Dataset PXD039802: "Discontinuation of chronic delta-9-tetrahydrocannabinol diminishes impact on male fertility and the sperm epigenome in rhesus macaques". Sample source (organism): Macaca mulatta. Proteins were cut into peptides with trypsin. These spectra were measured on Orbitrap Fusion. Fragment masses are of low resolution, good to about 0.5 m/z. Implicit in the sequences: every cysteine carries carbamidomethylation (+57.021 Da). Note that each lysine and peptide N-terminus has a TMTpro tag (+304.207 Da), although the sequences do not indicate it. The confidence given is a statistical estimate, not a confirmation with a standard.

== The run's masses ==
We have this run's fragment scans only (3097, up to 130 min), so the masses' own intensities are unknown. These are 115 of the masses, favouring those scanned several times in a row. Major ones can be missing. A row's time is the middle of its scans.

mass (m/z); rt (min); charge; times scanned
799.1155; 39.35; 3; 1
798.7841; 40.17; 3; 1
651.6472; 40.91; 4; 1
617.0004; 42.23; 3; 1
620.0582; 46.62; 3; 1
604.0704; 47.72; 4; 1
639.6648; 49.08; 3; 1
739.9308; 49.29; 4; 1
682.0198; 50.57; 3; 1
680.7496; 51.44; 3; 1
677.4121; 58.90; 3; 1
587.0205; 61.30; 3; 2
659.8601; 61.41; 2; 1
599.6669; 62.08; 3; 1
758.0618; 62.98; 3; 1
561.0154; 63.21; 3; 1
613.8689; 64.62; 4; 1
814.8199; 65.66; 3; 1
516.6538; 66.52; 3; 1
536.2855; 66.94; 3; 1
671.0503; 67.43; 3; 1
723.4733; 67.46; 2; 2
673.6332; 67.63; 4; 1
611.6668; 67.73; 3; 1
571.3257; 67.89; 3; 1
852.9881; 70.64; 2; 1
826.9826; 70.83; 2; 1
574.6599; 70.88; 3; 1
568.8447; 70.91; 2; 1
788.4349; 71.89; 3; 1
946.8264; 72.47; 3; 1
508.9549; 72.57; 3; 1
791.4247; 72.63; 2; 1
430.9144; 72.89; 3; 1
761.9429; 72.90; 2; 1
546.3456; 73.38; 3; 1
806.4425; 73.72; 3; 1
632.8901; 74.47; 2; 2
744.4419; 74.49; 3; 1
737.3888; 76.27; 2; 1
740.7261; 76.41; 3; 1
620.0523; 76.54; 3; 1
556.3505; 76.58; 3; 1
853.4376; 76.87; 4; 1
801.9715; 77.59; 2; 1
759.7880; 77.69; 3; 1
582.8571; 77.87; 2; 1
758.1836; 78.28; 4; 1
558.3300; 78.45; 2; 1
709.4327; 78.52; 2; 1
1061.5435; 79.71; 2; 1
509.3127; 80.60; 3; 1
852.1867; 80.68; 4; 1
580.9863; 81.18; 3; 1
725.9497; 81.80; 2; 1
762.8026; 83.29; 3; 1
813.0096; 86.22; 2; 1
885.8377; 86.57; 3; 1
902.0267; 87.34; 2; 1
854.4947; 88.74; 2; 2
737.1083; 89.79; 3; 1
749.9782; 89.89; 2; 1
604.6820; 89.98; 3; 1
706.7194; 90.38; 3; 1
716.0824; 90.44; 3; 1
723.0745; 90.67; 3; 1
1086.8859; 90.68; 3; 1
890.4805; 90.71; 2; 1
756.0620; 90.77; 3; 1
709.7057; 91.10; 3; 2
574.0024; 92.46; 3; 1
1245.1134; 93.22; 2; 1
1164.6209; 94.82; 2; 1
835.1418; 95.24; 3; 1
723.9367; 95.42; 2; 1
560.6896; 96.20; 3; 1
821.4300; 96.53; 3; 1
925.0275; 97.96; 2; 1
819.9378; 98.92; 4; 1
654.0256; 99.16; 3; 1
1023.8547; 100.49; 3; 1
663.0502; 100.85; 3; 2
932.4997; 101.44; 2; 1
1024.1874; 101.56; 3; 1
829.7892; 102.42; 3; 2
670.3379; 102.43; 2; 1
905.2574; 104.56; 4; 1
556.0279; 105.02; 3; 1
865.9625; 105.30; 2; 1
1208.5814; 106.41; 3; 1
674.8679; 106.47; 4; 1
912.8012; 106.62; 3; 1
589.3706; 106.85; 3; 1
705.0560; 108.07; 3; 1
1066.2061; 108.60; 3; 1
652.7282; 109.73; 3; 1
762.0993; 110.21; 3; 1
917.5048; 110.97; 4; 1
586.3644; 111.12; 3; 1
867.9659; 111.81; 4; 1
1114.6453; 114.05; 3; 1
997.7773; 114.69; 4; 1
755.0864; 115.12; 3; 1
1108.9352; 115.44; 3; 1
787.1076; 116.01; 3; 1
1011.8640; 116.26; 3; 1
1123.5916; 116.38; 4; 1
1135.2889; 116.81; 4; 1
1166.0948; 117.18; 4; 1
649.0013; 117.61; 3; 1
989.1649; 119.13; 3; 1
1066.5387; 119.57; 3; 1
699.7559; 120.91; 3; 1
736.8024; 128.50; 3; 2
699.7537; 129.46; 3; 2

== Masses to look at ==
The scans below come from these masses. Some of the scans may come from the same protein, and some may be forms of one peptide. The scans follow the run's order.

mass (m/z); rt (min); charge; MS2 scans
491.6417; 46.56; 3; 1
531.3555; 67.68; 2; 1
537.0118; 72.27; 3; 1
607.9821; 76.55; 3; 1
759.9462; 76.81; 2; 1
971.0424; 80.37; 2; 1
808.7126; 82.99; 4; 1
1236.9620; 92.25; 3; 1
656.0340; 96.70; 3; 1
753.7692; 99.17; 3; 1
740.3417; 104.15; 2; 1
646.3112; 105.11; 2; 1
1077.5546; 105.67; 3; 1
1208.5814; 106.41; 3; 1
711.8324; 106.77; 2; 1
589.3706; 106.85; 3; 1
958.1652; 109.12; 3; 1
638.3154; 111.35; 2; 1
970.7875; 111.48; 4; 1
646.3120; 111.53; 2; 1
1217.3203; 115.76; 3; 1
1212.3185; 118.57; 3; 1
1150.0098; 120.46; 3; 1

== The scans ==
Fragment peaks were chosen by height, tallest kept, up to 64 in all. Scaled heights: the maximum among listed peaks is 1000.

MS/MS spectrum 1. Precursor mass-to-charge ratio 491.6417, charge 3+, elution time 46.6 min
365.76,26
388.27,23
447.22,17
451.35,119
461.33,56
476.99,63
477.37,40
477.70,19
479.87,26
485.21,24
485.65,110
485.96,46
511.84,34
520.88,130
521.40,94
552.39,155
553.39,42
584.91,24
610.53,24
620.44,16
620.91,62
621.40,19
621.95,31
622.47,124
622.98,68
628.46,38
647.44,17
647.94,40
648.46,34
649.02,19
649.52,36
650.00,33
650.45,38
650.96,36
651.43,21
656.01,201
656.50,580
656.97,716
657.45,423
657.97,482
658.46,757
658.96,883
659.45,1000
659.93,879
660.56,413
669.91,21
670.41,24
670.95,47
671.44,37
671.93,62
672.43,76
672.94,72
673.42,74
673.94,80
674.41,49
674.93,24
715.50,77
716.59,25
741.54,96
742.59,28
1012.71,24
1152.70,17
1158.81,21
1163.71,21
Putative peptide: RPSLYTK, probability 0.90
Source protein: Prostate-specific antigen (KLK3, P33619)
Interpreted peaks: 552.39 [y2], 451.35 [y1], 485.65 [p-H2O³⁺], 741.54 [b4-NH3], 715.50 [y3], 553.39 [y2 iso1], 628.46 [b3-NH3], 511.84 [b6²⁺], 742.59 [b4-NH3 iso1], 716.59 [y3 iso1], 1012.71 [y6]

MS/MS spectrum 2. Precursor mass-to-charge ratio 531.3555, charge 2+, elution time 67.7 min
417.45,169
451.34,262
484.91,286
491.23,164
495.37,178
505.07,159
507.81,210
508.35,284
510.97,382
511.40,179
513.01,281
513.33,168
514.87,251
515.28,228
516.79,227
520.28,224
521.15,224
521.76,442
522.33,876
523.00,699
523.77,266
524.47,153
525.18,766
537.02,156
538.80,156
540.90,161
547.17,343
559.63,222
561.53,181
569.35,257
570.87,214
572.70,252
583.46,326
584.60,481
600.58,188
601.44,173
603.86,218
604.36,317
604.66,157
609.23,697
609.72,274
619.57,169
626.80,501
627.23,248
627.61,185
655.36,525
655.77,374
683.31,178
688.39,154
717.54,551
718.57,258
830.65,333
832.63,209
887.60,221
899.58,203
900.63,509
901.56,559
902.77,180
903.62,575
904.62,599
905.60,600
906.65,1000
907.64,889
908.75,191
Putative peptide: SVILLGR, probability 0.50
Source protein: Prostate-specific antigen (KLK3, P33619), if the peptide is right
Interpreted peaks: 522.33 [p-H2O²⁺], 717.54 [b4], 830.65 [b5], 604.36 [b3], 718.57 [b4 iso1], 887.60 [b6], 491.23 [b2]

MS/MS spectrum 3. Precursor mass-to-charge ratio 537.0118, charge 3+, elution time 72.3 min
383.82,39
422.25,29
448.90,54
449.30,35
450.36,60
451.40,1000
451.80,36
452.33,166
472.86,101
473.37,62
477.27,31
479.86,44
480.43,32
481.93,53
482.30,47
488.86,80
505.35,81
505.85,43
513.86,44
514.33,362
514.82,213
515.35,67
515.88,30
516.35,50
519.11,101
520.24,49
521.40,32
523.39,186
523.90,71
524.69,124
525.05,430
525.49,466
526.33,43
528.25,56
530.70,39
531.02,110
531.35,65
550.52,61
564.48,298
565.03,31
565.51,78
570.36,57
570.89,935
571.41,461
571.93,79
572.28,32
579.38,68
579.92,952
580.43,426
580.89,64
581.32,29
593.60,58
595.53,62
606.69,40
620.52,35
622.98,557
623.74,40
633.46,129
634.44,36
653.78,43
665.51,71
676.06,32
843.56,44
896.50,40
Putative peptide: TQVPLTTLK, probability 0.99
Source protein: LRRC37A/B like protein 1 C-terminal domain-containing protein (LOC716147, A0A5F8A484)
Interpreted peaks: 451.40 [y1], 579.92 [b8²⁺], 570.89 [b8-H2O²⁺], 514.33 [b7-H2O²⁺], 564.48 [y2], 523.39 [b7²⁺], 633.46 [b3], 531.02 [p-H2O³⁺], 472.86 [b6²⁺], 488.86 [y6²⁺], 665.51 [y3], 843.56 [b5], 634.44 [b3 iso1]

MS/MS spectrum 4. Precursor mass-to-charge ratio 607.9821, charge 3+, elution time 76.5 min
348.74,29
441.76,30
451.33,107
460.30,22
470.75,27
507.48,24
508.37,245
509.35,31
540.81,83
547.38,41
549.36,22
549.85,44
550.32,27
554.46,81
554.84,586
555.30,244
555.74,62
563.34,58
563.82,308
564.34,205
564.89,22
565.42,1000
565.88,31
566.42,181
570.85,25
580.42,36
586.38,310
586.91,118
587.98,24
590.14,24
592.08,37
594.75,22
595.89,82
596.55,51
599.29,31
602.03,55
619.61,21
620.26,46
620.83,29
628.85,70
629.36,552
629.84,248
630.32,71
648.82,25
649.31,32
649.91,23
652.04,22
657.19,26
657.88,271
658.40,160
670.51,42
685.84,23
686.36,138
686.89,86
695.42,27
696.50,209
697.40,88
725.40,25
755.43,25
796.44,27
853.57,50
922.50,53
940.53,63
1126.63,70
Putative peptide: M(ox)LCAGSWMGGK, probability 0.99
Source protein: Prostate-specific antigen (KLK3, P33619)
Interpreted peaks: 565.42 [y3 or b2], 554.84 [b7-H2O²⁺], 629.36 [y9²⁺ or b8²⁺], 563.82 [b7²⁺], 657.88 [b9²⁺], 508.37 [y2], 696.50 [y4], 451.33 [y1], 1126.63 [b7], 940.53 [b6], 922.50 [b6-H2O], 853.57 [b5], 509.35 [y2 iso1], 441.76 [y5²⁺], 470.75 [b6²⁺], 796.44 [b4], 725.40 [b3], 549.36 [y8²⁺]

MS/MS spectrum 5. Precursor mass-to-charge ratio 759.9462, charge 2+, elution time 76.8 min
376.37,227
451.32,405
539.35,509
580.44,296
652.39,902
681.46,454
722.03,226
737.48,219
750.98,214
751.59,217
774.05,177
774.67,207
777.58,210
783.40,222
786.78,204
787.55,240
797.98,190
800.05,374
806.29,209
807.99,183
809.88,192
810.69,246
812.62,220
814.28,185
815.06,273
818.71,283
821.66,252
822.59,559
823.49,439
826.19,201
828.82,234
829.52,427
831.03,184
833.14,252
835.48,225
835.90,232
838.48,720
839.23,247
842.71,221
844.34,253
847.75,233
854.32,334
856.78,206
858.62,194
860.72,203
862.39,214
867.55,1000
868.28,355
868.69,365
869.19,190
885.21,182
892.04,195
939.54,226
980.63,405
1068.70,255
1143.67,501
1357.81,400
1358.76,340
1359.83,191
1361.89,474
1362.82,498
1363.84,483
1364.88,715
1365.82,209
Putative peptide: AYIWTEK, probability 0.99
Source protein: LRRC37A/B like protein 1 C-terminal domain-containing protein (LOC716147, A0A5F8A484)
Interpreted peaks: 867.55 [y4], 652.39 [b3], 838.48 [b4], 539.35 [b2], 1143.67 [y6], 681.46 [y3], 451.32 [y1], 980.63 [y5], 580.44 [y2], 1068.70 [b6], 376.37 [b1], 939.54 [b5], 750.98 [p-H2O²⁺]

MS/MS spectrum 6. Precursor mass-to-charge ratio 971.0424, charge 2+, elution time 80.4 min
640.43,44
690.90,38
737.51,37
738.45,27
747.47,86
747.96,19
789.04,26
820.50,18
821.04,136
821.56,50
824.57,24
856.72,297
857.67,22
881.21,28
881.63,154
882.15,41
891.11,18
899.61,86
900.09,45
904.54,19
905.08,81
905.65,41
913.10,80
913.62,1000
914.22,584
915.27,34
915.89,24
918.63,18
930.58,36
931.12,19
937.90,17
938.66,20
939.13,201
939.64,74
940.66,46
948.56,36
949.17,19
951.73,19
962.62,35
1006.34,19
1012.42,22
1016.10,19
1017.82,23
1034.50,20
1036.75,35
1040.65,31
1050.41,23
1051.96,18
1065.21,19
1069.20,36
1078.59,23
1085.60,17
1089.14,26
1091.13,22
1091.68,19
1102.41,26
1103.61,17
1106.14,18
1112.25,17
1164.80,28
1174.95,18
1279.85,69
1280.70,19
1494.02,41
Putative peptide: KWIQDTIM(ox)ANP, probability 0.99
Source protein: Prostate-specific antigen (KLK3, P33619)
Interpreted peaks: 913.62 [b10²⁺], 856.72 [b9²⁺], 821.04 [b8²⁺], 747.47 [b7²⁺], 1279.85 [b5], 1494.02 [b7], 737.51 [b1], 1036.75 [b3], 1164.80 [b4], 1280.70 [b5 iso1]

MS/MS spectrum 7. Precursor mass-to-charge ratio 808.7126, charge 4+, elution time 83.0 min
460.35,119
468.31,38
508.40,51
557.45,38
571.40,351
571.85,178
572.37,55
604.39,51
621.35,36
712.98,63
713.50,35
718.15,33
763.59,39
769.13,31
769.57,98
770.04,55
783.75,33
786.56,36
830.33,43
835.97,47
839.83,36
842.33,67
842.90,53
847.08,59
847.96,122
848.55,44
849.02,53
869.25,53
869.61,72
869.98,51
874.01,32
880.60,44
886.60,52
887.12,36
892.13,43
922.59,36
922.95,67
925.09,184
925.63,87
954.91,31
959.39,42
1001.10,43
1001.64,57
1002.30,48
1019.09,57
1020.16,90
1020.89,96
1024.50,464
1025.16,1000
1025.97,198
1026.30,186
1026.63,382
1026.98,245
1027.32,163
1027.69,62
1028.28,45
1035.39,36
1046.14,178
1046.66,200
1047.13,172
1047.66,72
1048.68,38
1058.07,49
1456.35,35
Putative peptide: YAGLKPGELPTCESLKDTIAR, probability 0.90
Source protein: Phosphoglycerate mutase (PGAM2, G7MLE5)
Interpreted peaks: 571.40 [b5²⁺], 925.09 [b17³⁺], 1046.14 [y16²⁺], 847.96 [y12²⁺], 460.35 [y4], 769.57 [b9²⁺], 1020.16 [b20³⁺], 468.31 [b1]

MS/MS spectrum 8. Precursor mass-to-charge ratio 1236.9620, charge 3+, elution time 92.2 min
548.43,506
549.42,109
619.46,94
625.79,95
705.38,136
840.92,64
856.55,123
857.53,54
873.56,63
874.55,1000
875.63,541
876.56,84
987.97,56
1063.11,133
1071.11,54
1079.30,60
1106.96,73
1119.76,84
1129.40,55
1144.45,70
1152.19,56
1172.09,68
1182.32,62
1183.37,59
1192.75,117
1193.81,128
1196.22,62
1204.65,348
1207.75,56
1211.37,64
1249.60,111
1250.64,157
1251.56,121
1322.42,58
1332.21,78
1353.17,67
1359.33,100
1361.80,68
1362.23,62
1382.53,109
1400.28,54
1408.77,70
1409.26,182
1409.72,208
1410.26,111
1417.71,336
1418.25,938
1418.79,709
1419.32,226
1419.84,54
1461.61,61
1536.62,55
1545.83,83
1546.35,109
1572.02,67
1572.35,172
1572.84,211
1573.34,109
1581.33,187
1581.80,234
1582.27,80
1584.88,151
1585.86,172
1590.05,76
Putative peptide: SVTISCSGSSSNIGSN(deam)SVSWYQQLPGTAPK, probability 0.40 / SVTISCSGSSSNIGSNSVSWYQ(deam)QLPGTAPK, probability 0.20 / SVTISCSGSSSNIGSNSVSWYQQ(deam)LPGTAPK, probability 0.15 / SVTISCSGSSSN(deam)IGSNSVSWYQQLPGTAPK, probability 0.10
The fragments leave the site open.
Source protein: Ig-like domain-containing protein (A0A1D5R7D7), if the peptide is right
Interpreted peaks, taking the likeliest candidate: 874.55 [y6], 1418.25 [b24²⁺], 875.63 [y6 iso1], 548.43 [y2], 1581.33 [b28²⁺], 1409.26 [b24-H2O²⁺], 1585.86 [b13 iso1], 1572.35 [b28-H2O²⁺], 1584.88 [b13], 705.38 [b4], 1063.11 [y17²⁺], 549.42 [y2 iso1], 619.46 [y3], 1119.76 [y18²⁺], 1545.83 [b27²⁺], 1361.80 [b23²⁺], 1152.19 [b20²⁺]

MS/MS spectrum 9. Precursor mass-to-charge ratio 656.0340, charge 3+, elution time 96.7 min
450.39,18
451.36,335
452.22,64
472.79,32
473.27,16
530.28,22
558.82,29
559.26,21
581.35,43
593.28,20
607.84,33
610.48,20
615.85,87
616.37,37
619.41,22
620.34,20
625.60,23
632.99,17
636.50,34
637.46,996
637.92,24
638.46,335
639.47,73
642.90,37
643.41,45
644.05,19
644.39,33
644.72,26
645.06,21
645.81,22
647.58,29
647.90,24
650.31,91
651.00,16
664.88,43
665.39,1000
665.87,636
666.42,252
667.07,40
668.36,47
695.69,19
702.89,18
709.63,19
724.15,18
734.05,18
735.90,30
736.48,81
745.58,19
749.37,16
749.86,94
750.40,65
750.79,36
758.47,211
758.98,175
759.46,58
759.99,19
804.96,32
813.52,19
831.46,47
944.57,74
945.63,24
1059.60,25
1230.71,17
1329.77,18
Putative peptide: YISYIDGNVWK, probability 0.99
Source protein: LRRC37A/B like protein 1 C-terminal domain-containing protein (LOC716147, A0A5F8A484)
Interpreted peaks: 665.39 [b9²⁺], 637.46 [y2], 451.36 [y1], 758.47 [b10²⁺], 749.86 [y10²⁺ or b10-H2O²⁺], 615.85 [b8²⁺], 736.48 [y3], 944.57 [b5], 452.22 [y1 iso1], 668.36 [b3], 831.46 [b4], 581.35 [b2], 472.79 [b5²⁺], 558.82 [b7²⁺], 1059.60 [b6], 945.63 [b5 iso1], 530.28 [b6²⁺], 619.41 [y2-H2O]

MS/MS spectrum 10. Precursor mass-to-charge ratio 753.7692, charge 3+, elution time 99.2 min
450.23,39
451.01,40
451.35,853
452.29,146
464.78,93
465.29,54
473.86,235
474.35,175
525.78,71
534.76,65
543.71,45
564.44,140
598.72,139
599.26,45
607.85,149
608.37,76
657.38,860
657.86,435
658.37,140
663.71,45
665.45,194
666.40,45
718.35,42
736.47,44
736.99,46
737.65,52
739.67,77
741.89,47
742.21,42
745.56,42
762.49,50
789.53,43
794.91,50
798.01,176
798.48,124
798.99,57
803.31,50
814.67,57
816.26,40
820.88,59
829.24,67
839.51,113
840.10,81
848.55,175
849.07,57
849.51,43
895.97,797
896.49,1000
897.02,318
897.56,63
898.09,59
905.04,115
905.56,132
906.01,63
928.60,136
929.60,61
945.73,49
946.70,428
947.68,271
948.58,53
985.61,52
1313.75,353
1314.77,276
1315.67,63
Putative peptide: YLDMGTTQVPLATLK, probability 0.99
Source protein: a variant or close relative of LRRC37A/B like protein 1 C-terminal domain-containing protein (LOC716147, A0A5F8A484)
Interpreted peaks: 896.49 [y14²⁺], 657.38 [b9²⁺], 451.35 [y1], 895.97 [b14-H2O²⁺], 946.70 [y6], 1313.75 [b9], 1314.77 [b9 iso1], 947.68 [y6 iso1], 473.86 [y6²⁺], 665.45 [y3], 798.01 [b12²⁺], 848.55 [b13²⁺], 607.85 [b8²⁺], 452.29 [y1 iso1], 564.44 [y2], 928.60 [y6-H2O], 905.04 [b14²⁺], 839.51 [b13-H2O²⁺], 840.10 [y13²⁺], 534.76 [b7-H2O²⁺], 985.61 [b6], 762.49 [b11²⁺], 666.40 [y3 iso1], 736.47 [y4]

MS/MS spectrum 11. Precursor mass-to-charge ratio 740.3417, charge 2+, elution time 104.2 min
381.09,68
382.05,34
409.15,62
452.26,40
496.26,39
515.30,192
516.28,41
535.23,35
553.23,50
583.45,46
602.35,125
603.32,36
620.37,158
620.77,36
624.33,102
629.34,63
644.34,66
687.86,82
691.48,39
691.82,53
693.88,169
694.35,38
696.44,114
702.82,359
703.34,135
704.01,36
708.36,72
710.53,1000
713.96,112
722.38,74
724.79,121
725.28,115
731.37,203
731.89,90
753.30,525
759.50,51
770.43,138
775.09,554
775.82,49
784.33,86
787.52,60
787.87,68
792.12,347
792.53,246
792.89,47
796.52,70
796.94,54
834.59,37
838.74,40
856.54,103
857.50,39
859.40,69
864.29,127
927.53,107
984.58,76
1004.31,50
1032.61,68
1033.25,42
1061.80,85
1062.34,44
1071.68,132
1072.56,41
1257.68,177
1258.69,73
Putative peptide: FMLCAGSWM(ox)G, probability 0.90
Source protein: Prostate-specific antigen (KLK3, P33619)
Interpreted peaks: 731.37 [p-H2O²⁺], 1257.68 [b8], 1071.68 [b7], 696.44 [b3], 927.53 [b5], 856.54 [b4], 624.33 [y6], 784.33 [y7], 984.58 [b6], 1258.69 [b8 iso1], 409.15 [y3], 553.23 [y5], 583.45 [b2], 1072.56 [b7 iso1], 452.26 [b1], 496.26 [y4], 857.50 [b4 iso1], 535.23 [y5-H2O]

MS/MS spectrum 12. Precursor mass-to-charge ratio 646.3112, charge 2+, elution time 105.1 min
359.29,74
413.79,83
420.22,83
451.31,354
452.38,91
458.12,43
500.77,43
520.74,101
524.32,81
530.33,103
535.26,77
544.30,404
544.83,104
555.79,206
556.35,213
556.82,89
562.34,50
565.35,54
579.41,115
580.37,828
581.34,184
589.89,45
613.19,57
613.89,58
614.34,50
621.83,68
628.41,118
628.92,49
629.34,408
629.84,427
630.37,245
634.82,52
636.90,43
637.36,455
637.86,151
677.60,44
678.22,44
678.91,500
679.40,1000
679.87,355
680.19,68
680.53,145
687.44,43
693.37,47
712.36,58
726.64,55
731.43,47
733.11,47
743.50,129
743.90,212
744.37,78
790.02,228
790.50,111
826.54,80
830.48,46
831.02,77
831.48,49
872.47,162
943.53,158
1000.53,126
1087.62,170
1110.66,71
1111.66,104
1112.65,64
Putative peptide: FM(ox)LCAGSW, probability 0.99
Source protein: Prostate-specific antigen (KLK3, P33619)
Interpreted peaks: 580.37 [y5], 637.36 [p-H2O²⁺], 1087.62 [b7], 872.47 [b4], 943.53 [b5], 1000.53 [b6], 452.38 [b1], 420.22 [y4], 712.36 [b3], 562.34 [y5-H2O], 693.37 [y6]

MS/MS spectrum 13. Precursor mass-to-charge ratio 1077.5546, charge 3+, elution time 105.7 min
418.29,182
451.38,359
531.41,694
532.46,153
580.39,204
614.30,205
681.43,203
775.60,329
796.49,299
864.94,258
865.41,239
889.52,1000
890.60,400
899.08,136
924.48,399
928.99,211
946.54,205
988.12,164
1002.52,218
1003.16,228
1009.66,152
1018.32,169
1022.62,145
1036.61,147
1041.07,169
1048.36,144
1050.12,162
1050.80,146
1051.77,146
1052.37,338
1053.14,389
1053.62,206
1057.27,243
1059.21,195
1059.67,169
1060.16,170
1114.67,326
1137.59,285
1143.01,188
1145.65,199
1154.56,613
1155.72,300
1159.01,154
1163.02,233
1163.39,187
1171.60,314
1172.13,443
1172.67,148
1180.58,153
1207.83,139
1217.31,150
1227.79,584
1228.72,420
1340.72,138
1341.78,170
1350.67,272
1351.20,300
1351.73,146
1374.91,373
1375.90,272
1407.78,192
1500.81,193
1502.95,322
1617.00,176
Putative peptide: LLPFNPQLFQNNCGETEQDTEK, probability 0.99
Source protein: Endonuclease domain containing 1 (ENDOD1, F7AJA1)
Interpreted peaks: 889.52 [b5], 531.41 [b2], 1154.56 [y7], 1227.79 [b8], 890.60 [b5 iso1], 924.48 [y5], 1374.91 [b9], 451.38 [y1], 775.60 [b4], 1114.67 [b7], 1502.95 [b10], 1171.60 [y17²⁺], 1155.72 [y7 iso1], 796.49 [y4], 1137.59 [y7-NH3], 1375.90 [b9 iso1], 1350.67 [y20²⁺], 864.94 [y12²⁺], 1002.52 [y14²⁺], 928.99 [y13²⁺], 1053.62 [y6], 580.39 [y2], 681.43 [y3], 1059.21 [y15²⁺], 1500.81 [y10], 418.29 [b1], 1617.00 [b11], 1341.78 [y20-H2O²⁺], 1050.12 [y15-H2O²⁺], 532.46 [b2 iso1], 1036.61 [y6-NH3], 1340.72 [y9]

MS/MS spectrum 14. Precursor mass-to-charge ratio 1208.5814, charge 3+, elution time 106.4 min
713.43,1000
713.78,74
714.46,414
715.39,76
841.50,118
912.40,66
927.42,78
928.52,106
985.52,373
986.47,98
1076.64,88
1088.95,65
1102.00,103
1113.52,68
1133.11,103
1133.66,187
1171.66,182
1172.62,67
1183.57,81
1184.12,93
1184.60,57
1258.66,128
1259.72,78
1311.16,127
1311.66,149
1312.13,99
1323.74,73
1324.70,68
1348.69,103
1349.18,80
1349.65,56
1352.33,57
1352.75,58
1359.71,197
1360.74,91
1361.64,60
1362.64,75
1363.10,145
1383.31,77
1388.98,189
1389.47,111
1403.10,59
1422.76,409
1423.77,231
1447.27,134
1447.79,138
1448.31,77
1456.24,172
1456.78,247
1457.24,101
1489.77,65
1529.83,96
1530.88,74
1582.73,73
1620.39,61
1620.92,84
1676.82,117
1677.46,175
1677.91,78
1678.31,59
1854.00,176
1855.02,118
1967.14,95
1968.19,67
Putative peptide: STCSGDSGGPLVCDGVLQGITSWGSQPCALPR, probability 0.90
Source protein: Prostate-specific antigen (KLK3, P33619)
Interpreted peaks: 713.43 [y6], 1422.76 [b12], 985.52 [y9], 1423.77 [b12 iso1], 1359.71 [y12], 1171.66 [y10], 1854.00 [b16], 1456.24 [b26²⁺], 1447.27 [b26-H2O²⁺], 1258.66 [y11], 1311.16 [b23-H2O²⁺], 841.50 [y7], 1855.02 [b16 iso1], 1676.82 [b30²⁺], 928.52 [y8], 1133.11 [b20²⁺], 1102.00 [y20²⁺], 1348.69 [b24²⁺], 986.47 [y9 iso1], 1529.83 [y14], 1360.74 [y12 iso1], 1076.64 [b19²⁺], 1183.57 [b21²⁺], 1259.72 [y11 iso1], 927.42 [b16²⁺], 1383.31 [b25-H2O²⁺], 1530.88 [y14 iso1], 1323.74 [b11], 1582.73 [b13], 1113.52 [b9], 1324.70 [b11 iso1], 1172.62 [y10 iso1], 912.40 [b6], 1620.39 [b29²⁺]

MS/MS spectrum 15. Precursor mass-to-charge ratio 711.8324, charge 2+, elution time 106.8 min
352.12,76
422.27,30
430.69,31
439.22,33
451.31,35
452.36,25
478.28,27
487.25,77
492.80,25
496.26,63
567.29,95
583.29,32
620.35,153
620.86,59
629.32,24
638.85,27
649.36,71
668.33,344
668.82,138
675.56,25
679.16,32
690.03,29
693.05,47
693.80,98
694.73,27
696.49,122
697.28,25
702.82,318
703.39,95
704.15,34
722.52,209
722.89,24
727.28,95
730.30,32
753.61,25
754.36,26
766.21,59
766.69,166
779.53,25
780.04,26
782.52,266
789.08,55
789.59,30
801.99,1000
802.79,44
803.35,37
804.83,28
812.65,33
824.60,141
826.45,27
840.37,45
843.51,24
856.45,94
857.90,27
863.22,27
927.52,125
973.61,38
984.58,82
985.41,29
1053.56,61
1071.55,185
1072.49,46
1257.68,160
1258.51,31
Compared with scan 11, this peptide measures about 57.02 Da lighter. Recurring here: scan 11's b1, b2, b3, b4, b5, b6, b7 and b8. Shifted by that mass: scan 11's y3 to 352.12 (y2 here), y4 to 439.22 (y3 here), y5 to 496.26 (y4 here), y6 to 567.29 (y5 here), y7 to 727.28 (y6 here).
Putative peptide: FMLCAGSWM(ox), probability 0.99
Source protein: Prostate-specific antigen (KLK3, P33619)
Interpreted peaks: 668.33 [a3], 702.82 [p-H2O²⁺], 1071.55 [b7], 1257.68 [b8], 927.52 [b5], 696.49 [b3], 727.28 [y6], 567.29 [y5], 856.45 [b4], 984.58 [b6], 352.12 [y2], 496.26 [y4], 1053.56 [b7-H2O], 1072.49 [b7 iso1], 840.37 [y7], 439.22 [y3], 583.29 [b2], 1258.51 [b8 iso1], 985.41 [b6 iso1], 478.28 [y4-H2O], 452.36 [b1]

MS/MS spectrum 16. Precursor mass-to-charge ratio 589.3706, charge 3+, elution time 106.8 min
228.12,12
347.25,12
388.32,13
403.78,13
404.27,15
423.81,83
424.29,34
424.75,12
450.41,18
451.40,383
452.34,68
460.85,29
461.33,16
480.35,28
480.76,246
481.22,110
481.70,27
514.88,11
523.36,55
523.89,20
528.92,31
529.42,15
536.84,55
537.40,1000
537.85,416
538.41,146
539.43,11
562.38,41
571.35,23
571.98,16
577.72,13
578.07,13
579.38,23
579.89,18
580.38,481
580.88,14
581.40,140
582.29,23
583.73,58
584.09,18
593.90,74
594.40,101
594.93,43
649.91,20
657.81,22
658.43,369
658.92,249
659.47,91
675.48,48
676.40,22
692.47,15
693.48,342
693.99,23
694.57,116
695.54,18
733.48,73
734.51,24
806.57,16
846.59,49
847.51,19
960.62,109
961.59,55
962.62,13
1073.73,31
Putative peptide: VTEVLNILEK, probability 0.99
Source protein: LY6/PLAUR domain containing 4 (LYPD4, F6YWP4)
Interpreted peaks: 537.40 [b7²⁺], 580.38 [y2], 451.40 [y1], 658.43 [b9²⁺], 693.48 [y3], 480.76 [b6²⁺], 960.62 [b6], 423.81 [b5²⁺], 593.90 [b8²⁺], 733.48 [b4], 452.34 [y1 iso1], 961.59 [b6 iso1], 846.59 [b5], 675.48 [y3-H2O], 562.38 [y2-H2O], 1073.73 [b7], 460.85 [y5²⁺], 734.51 [b4 iso1], 676.40 [y3-H2O iso1], 847.51 [b5 iso1]

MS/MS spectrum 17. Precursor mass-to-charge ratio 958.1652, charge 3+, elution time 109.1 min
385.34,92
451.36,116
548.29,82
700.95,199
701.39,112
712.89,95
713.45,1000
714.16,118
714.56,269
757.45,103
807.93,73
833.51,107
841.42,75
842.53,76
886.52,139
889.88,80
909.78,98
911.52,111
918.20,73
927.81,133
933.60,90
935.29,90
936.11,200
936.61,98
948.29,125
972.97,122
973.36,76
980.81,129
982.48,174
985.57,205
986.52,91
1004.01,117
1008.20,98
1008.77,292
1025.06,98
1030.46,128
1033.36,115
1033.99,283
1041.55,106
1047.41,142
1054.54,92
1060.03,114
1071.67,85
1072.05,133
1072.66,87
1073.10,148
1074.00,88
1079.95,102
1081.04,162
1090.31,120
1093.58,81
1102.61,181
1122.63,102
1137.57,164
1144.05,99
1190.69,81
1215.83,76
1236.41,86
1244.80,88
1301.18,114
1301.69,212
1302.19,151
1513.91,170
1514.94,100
Against scan 14, this peptide measures about 751.25 Da lighter. Recurring here: that scan's y6, y7 and y9. Shifted by that mass, divided by the ion's charge: scan 14's b16 to 1102.61 (b8 here), b20²⁺ to 757.45 (b12²⁺ here), b21²⁺ to 807.93 (b13²⁺ here), b24²⁺ to 972.97 (b16²⁺ here), b26²⁺ to 1081.04 (b18²⁺ here).
Putative peptide: GPLVCDGVLQGITSWGSQPCALPR, probability 0.90
Source protein: Prostate-specific antigen (KLK3, P33619)
Interpreted peaks: 713.45 [y6], 985.57 [y9], 1102.61 [b8], 1513.91 [b12], 1081.04 [b18²⁺], 972.97 [b16²⁺], 1301.18 [b22²⁺], 911.52 [y8-NH3], 757.45 [b12²⁺], 1514.94 [b12 iso1], 385.34 [y3], 986.52 [y9 iso1], 1244.80 [b21²⁺], 1071.67 [b18-H2O²⁺], 1215.83 [b9], 842.53 [b14-H2O²⁺], 841.42 [y7], 807.93 [b13²⁺]

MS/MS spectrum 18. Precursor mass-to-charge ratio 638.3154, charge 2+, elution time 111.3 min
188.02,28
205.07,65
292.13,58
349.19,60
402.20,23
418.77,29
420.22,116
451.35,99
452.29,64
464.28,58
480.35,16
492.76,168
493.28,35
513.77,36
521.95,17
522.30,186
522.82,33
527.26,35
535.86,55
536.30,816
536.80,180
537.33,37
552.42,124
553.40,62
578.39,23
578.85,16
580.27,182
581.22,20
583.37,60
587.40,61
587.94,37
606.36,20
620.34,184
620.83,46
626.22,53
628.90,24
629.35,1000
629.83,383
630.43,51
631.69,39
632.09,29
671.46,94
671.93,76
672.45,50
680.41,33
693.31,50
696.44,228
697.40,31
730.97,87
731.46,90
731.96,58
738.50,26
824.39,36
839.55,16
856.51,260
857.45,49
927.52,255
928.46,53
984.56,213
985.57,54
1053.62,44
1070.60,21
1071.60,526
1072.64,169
Against scan 12, the neutral mass is about 15.99 Da lighter. Recurring here: that scan's b1, y4, y5 and y6. Moved by the same mass: scan 12's b3 to 696.44, b4 to 856.51, b5 to 927.52, b6 to 984.56, b7 to 1071.60.
Putative peptide: FMLCAGSW, probability 0.99
Source protein: Prostate-specific antigen (KLK3, P33619)
Interpreted peaks: 629.35 [p-H2O²⁺], 1071.60 [b7], 856.51 [b4], 927.52 [b5], 696.44 [b3], 984.56 [b6], 580.27 [y5], 1072.64 [b7 iso1], 420.22 [y4], 205.07 [y1], 452.29 [b1], 349.19 [y3], 583.37 [b2], 292.13 [y2], 985.57 [b6 iso1], 928.46 [b5 iso1], 693.31 [y6], 857.45 [b4 iso1], 1053.62 [b7-H2O], 824.39 [y7], 697.40 [b3 iso1], 402.20 [y4-H2O], 581.22 [y5 iso1]

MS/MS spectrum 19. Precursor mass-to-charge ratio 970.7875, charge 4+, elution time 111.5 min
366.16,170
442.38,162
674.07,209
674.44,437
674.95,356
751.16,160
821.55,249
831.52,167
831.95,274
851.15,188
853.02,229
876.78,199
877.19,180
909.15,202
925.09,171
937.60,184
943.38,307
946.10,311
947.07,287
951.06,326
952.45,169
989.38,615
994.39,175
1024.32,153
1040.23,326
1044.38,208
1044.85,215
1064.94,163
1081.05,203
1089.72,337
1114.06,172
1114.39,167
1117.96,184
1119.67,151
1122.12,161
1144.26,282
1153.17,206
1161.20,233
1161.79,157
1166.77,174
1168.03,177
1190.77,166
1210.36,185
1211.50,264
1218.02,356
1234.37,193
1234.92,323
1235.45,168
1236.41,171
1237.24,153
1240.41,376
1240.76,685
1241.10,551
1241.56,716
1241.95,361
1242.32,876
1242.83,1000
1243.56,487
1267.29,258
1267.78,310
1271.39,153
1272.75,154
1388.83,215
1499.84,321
Putative peptide: VQALEEANNDLENKIQDWYDKK, probability 0.90
Source protein: Keratin, type I cytoskeletal 9 (KRT9, P35527, Homo sapiens) (or a close relative), a common contaminant
Interpreted peaks: 674.44 [y5²⁺], 946.10 [y15³⁺], 1144.26 [b21³⁺], 1267.29 [b17²⁺], 1388.83 [b10], 442.38 [y2²⁺], 1161.79 [y4]

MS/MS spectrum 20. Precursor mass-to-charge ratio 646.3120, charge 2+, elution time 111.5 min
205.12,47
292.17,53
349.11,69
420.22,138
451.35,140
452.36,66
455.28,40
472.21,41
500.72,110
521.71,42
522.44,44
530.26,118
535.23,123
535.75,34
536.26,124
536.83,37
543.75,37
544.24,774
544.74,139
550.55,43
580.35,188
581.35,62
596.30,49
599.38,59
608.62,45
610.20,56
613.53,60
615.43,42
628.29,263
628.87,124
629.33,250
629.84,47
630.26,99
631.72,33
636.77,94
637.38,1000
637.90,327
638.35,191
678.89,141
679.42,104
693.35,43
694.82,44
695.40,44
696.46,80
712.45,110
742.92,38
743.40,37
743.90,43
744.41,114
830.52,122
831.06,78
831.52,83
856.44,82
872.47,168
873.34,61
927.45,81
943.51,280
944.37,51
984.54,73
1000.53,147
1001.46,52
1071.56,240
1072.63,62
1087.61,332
Same precursor as scan 12, but 6 min later. Shared peaks include that scan's b3, b4, b5, b6, b7, y4, y5 and y6.
Putative peptide: FM(ox)LCAGSW, probability 0.99
Source protein: Prostate-specific antigen (KLK3, P33619)
Interpreted peaks: 637.38 [p-H2O²⁺], 1087.61 [b7], 943.51 [b5], 580.35 [y5], 872.47 [b4], 1000.53 [b6], 420.22 [y4], 712.45 [b3], 349.11 [y3], 452.36 [b1], 873.34 [b4 iso1], 599.38 [b2], 292.17 [y2], 1001.46 [b6 iso1], 944.37 [b5 iso1], 205.12 [y1], 695.40 [b3-NH3], 693.35 [y6]

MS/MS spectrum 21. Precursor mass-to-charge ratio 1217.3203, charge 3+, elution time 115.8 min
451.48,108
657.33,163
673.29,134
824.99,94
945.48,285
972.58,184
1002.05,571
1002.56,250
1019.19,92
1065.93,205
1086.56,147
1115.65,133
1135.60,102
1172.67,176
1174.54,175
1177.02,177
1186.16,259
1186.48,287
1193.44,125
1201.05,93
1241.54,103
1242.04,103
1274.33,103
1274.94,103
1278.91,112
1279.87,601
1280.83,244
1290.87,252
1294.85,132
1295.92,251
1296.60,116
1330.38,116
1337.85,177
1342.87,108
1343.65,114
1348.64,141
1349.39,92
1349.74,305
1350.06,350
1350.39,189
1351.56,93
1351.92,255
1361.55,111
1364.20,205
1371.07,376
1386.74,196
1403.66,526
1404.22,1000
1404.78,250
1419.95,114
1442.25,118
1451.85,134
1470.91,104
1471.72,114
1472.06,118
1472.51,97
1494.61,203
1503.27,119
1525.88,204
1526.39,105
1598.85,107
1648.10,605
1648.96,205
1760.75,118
Putative peptide: HLEGMSDQAIM(ox)ELNLPTGIPIVYELNK, probability 0.35 / HLEGM(ox)SDQAIMELNLPTGIPIVYELNK, probability 0.20
The fragments leave the site open.
Source protein: Phosphoglycerate mutase (PGAM2, G7MLE5), if the peptide is right
Interpreted peaks, taking the likeliest candidate: 1648.10 [y12], 1279.87 [y8], 1002.05 [b15²⁺], 1186.48 [b19²⁺], 945.48 [b14²⁺], 1280.83 [y8 iso1], 1648.96 [y12 iso1], 1386.74 [b10], 451.48 [y1]

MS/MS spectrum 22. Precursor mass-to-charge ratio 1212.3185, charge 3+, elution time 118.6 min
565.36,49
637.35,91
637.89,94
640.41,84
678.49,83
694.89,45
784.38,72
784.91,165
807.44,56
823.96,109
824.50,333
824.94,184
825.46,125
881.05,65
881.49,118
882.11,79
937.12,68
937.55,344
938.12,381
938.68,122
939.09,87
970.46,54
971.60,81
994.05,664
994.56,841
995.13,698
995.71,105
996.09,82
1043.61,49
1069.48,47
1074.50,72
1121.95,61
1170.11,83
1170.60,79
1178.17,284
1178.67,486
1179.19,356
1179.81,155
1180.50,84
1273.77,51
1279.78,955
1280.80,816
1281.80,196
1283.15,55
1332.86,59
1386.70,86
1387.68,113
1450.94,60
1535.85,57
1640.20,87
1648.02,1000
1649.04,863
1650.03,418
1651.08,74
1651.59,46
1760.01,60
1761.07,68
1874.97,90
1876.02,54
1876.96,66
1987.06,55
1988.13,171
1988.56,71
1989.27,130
Putative peptide: HLEGMSDQAIMELN(deam)LPTGIPIVYELNK, probability 0.60 / HLEGMSDQAIMELNLPTGIPIVYELNK selected as M+1, probability 0.35
Source protein: Phosphoglycerate mutase (PGAM2, G7MLE5)
Interpreted peaks, taking the likeliest candidate: 1648.02 [y12], 1279.78 [y8], 1649.04 [y12 iso1], 994.56 [b15²⁺], 1280.80 [y8 iso1], 1178.67 [b19²⁺], 938.12 [b14²⁺], 824.94 [y12²⁺], 1988.13 [b15], 881.49 [y13²⁺], 823.96 [b12²⁺], 637.35 [b9²⁺], 1874.97 [b14], 1386.70 [b10], 640.41 [y8²⁺], 678.49 [y3], 1074.50 [b7], 1760.01 [b13], 1535.85 [b25²⁺], 807.44 [y4], 970.46 [y5], 1273.77 [b9], 565.36 [y2]

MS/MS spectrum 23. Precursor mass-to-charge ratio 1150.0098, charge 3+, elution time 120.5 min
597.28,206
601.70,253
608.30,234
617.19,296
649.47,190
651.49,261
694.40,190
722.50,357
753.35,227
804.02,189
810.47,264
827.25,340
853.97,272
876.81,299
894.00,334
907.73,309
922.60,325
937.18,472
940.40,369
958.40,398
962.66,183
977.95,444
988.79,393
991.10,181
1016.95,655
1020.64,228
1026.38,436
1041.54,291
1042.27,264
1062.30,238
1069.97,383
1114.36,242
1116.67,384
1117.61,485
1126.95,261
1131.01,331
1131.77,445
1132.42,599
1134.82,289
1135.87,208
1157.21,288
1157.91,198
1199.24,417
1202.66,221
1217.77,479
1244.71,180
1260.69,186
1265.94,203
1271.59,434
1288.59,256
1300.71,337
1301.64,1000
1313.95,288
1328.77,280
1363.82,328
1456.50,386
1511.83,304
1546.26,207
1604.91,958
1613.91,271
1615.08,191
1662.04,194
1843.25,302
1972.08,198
Putative peptide: none found

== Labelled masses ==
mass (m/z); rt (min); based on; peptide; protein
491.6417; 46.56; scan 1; RPSLYTK; KLK3
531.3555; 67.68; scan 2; SVILLGR (only a guess); KLK3, if the peptide is right
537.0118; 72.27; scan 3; TQVPLTTLK; LRRC37A/B like protein 1 C-terminal domain-containing protein (A0A5F8A484)
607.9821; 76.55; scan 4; M(ox)LCAGSWMGGK; KLK3
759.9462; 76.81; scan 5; AYIWTEK; LRRC37A/B like protein 1 C-terminal domain-containing protein (A0A5F8A484)
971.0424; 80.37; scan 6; KWIQDTIM(ox)ANP; KLK3
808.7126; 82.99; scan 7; YAGLKPGELPTCESLKDTIAR; PGAM2
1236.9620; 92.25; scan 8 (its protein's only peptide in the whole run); SVTISCSGSSSNIGSN(deam)SVSWYQQLPGTAPK (only a guess); Ig-like domain-containing protein (A0A1D5R7D7), if the peptide is right (rests on one peptide)
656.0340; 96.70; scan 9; YISYIDGNVWK; LRRC37A/B like protein 1 C-terminal domain-containing protein (A0A5F8A484)
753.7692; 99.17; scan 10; YLDMGTTQVPLATLK; a variant or close relative of LRRC37A/B like protein 1 C-terminal domain-containing protein (A0A5F8A484)
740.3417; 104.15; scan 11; FMLCAGSWM(ox)G; KLK3
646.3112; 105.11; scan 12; FM(ox)LCAGSW; KLK3
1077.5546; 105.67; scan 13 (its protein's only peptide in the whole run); LLPFNPQLFQNNCGETEQDTEK; ENDOD1 (rests on one peptide)
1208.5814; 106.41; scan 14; STCSGDSGGPLVCDGVLQGITSWGSQPCALPR; KLK3
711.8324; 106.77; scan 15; FMLCAGSWM(ox); KLK3
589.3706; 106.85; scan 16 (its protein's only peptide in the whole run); VTEVLNILEK; LYPD4 (rests on one peptide)
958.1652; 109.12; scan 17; GPLVCDGVLQGITSWGSQPCALPR; KLK3
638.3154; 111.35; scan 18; FMLCAGSW; KLK3
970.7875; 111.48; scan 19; VQALEEANNDLENKIQDWYDKK; KRT9 of Homo sapiens (or a close relative), a contaminant
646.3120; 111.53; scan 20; FM(ox)LCAGSW; KLK3
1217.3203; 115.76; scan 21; HLEGMSDQAIM(ox)ELNLPTGIPIVYELNK (only a guess); PGAM2, if the peptide is right
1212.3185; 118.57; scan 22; HLEGMSDQAIMELN(deam)LPTGIPIVYELNK (modification uncertain); PGAM2
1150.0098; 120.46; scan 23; unknown; -

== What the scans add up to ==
- Scans 1, 4, 6, 11, 12, 14, 15, 17, 18 and 20: 8 peptides of Prostate-specific antigen (KLK3, P33619). These scans cover residues 195-245 and 251-261 of its 261 residues. Scan 2 may belong here too.
- Scans 3, 5, 9 and 10: 4 peptides of LRRC37A/B like protein 1 C-terminal domain-containing protein (LOC716147, A0A5F8A484) or of its close relatives.
- Scans 7 and 22: 2 peptides of Phosphoglycerate mutase (PGAM2, G7MLE5). These scans cover residues 142-162 and 196-222 of its 253 residues. Scan 21 may belong here too.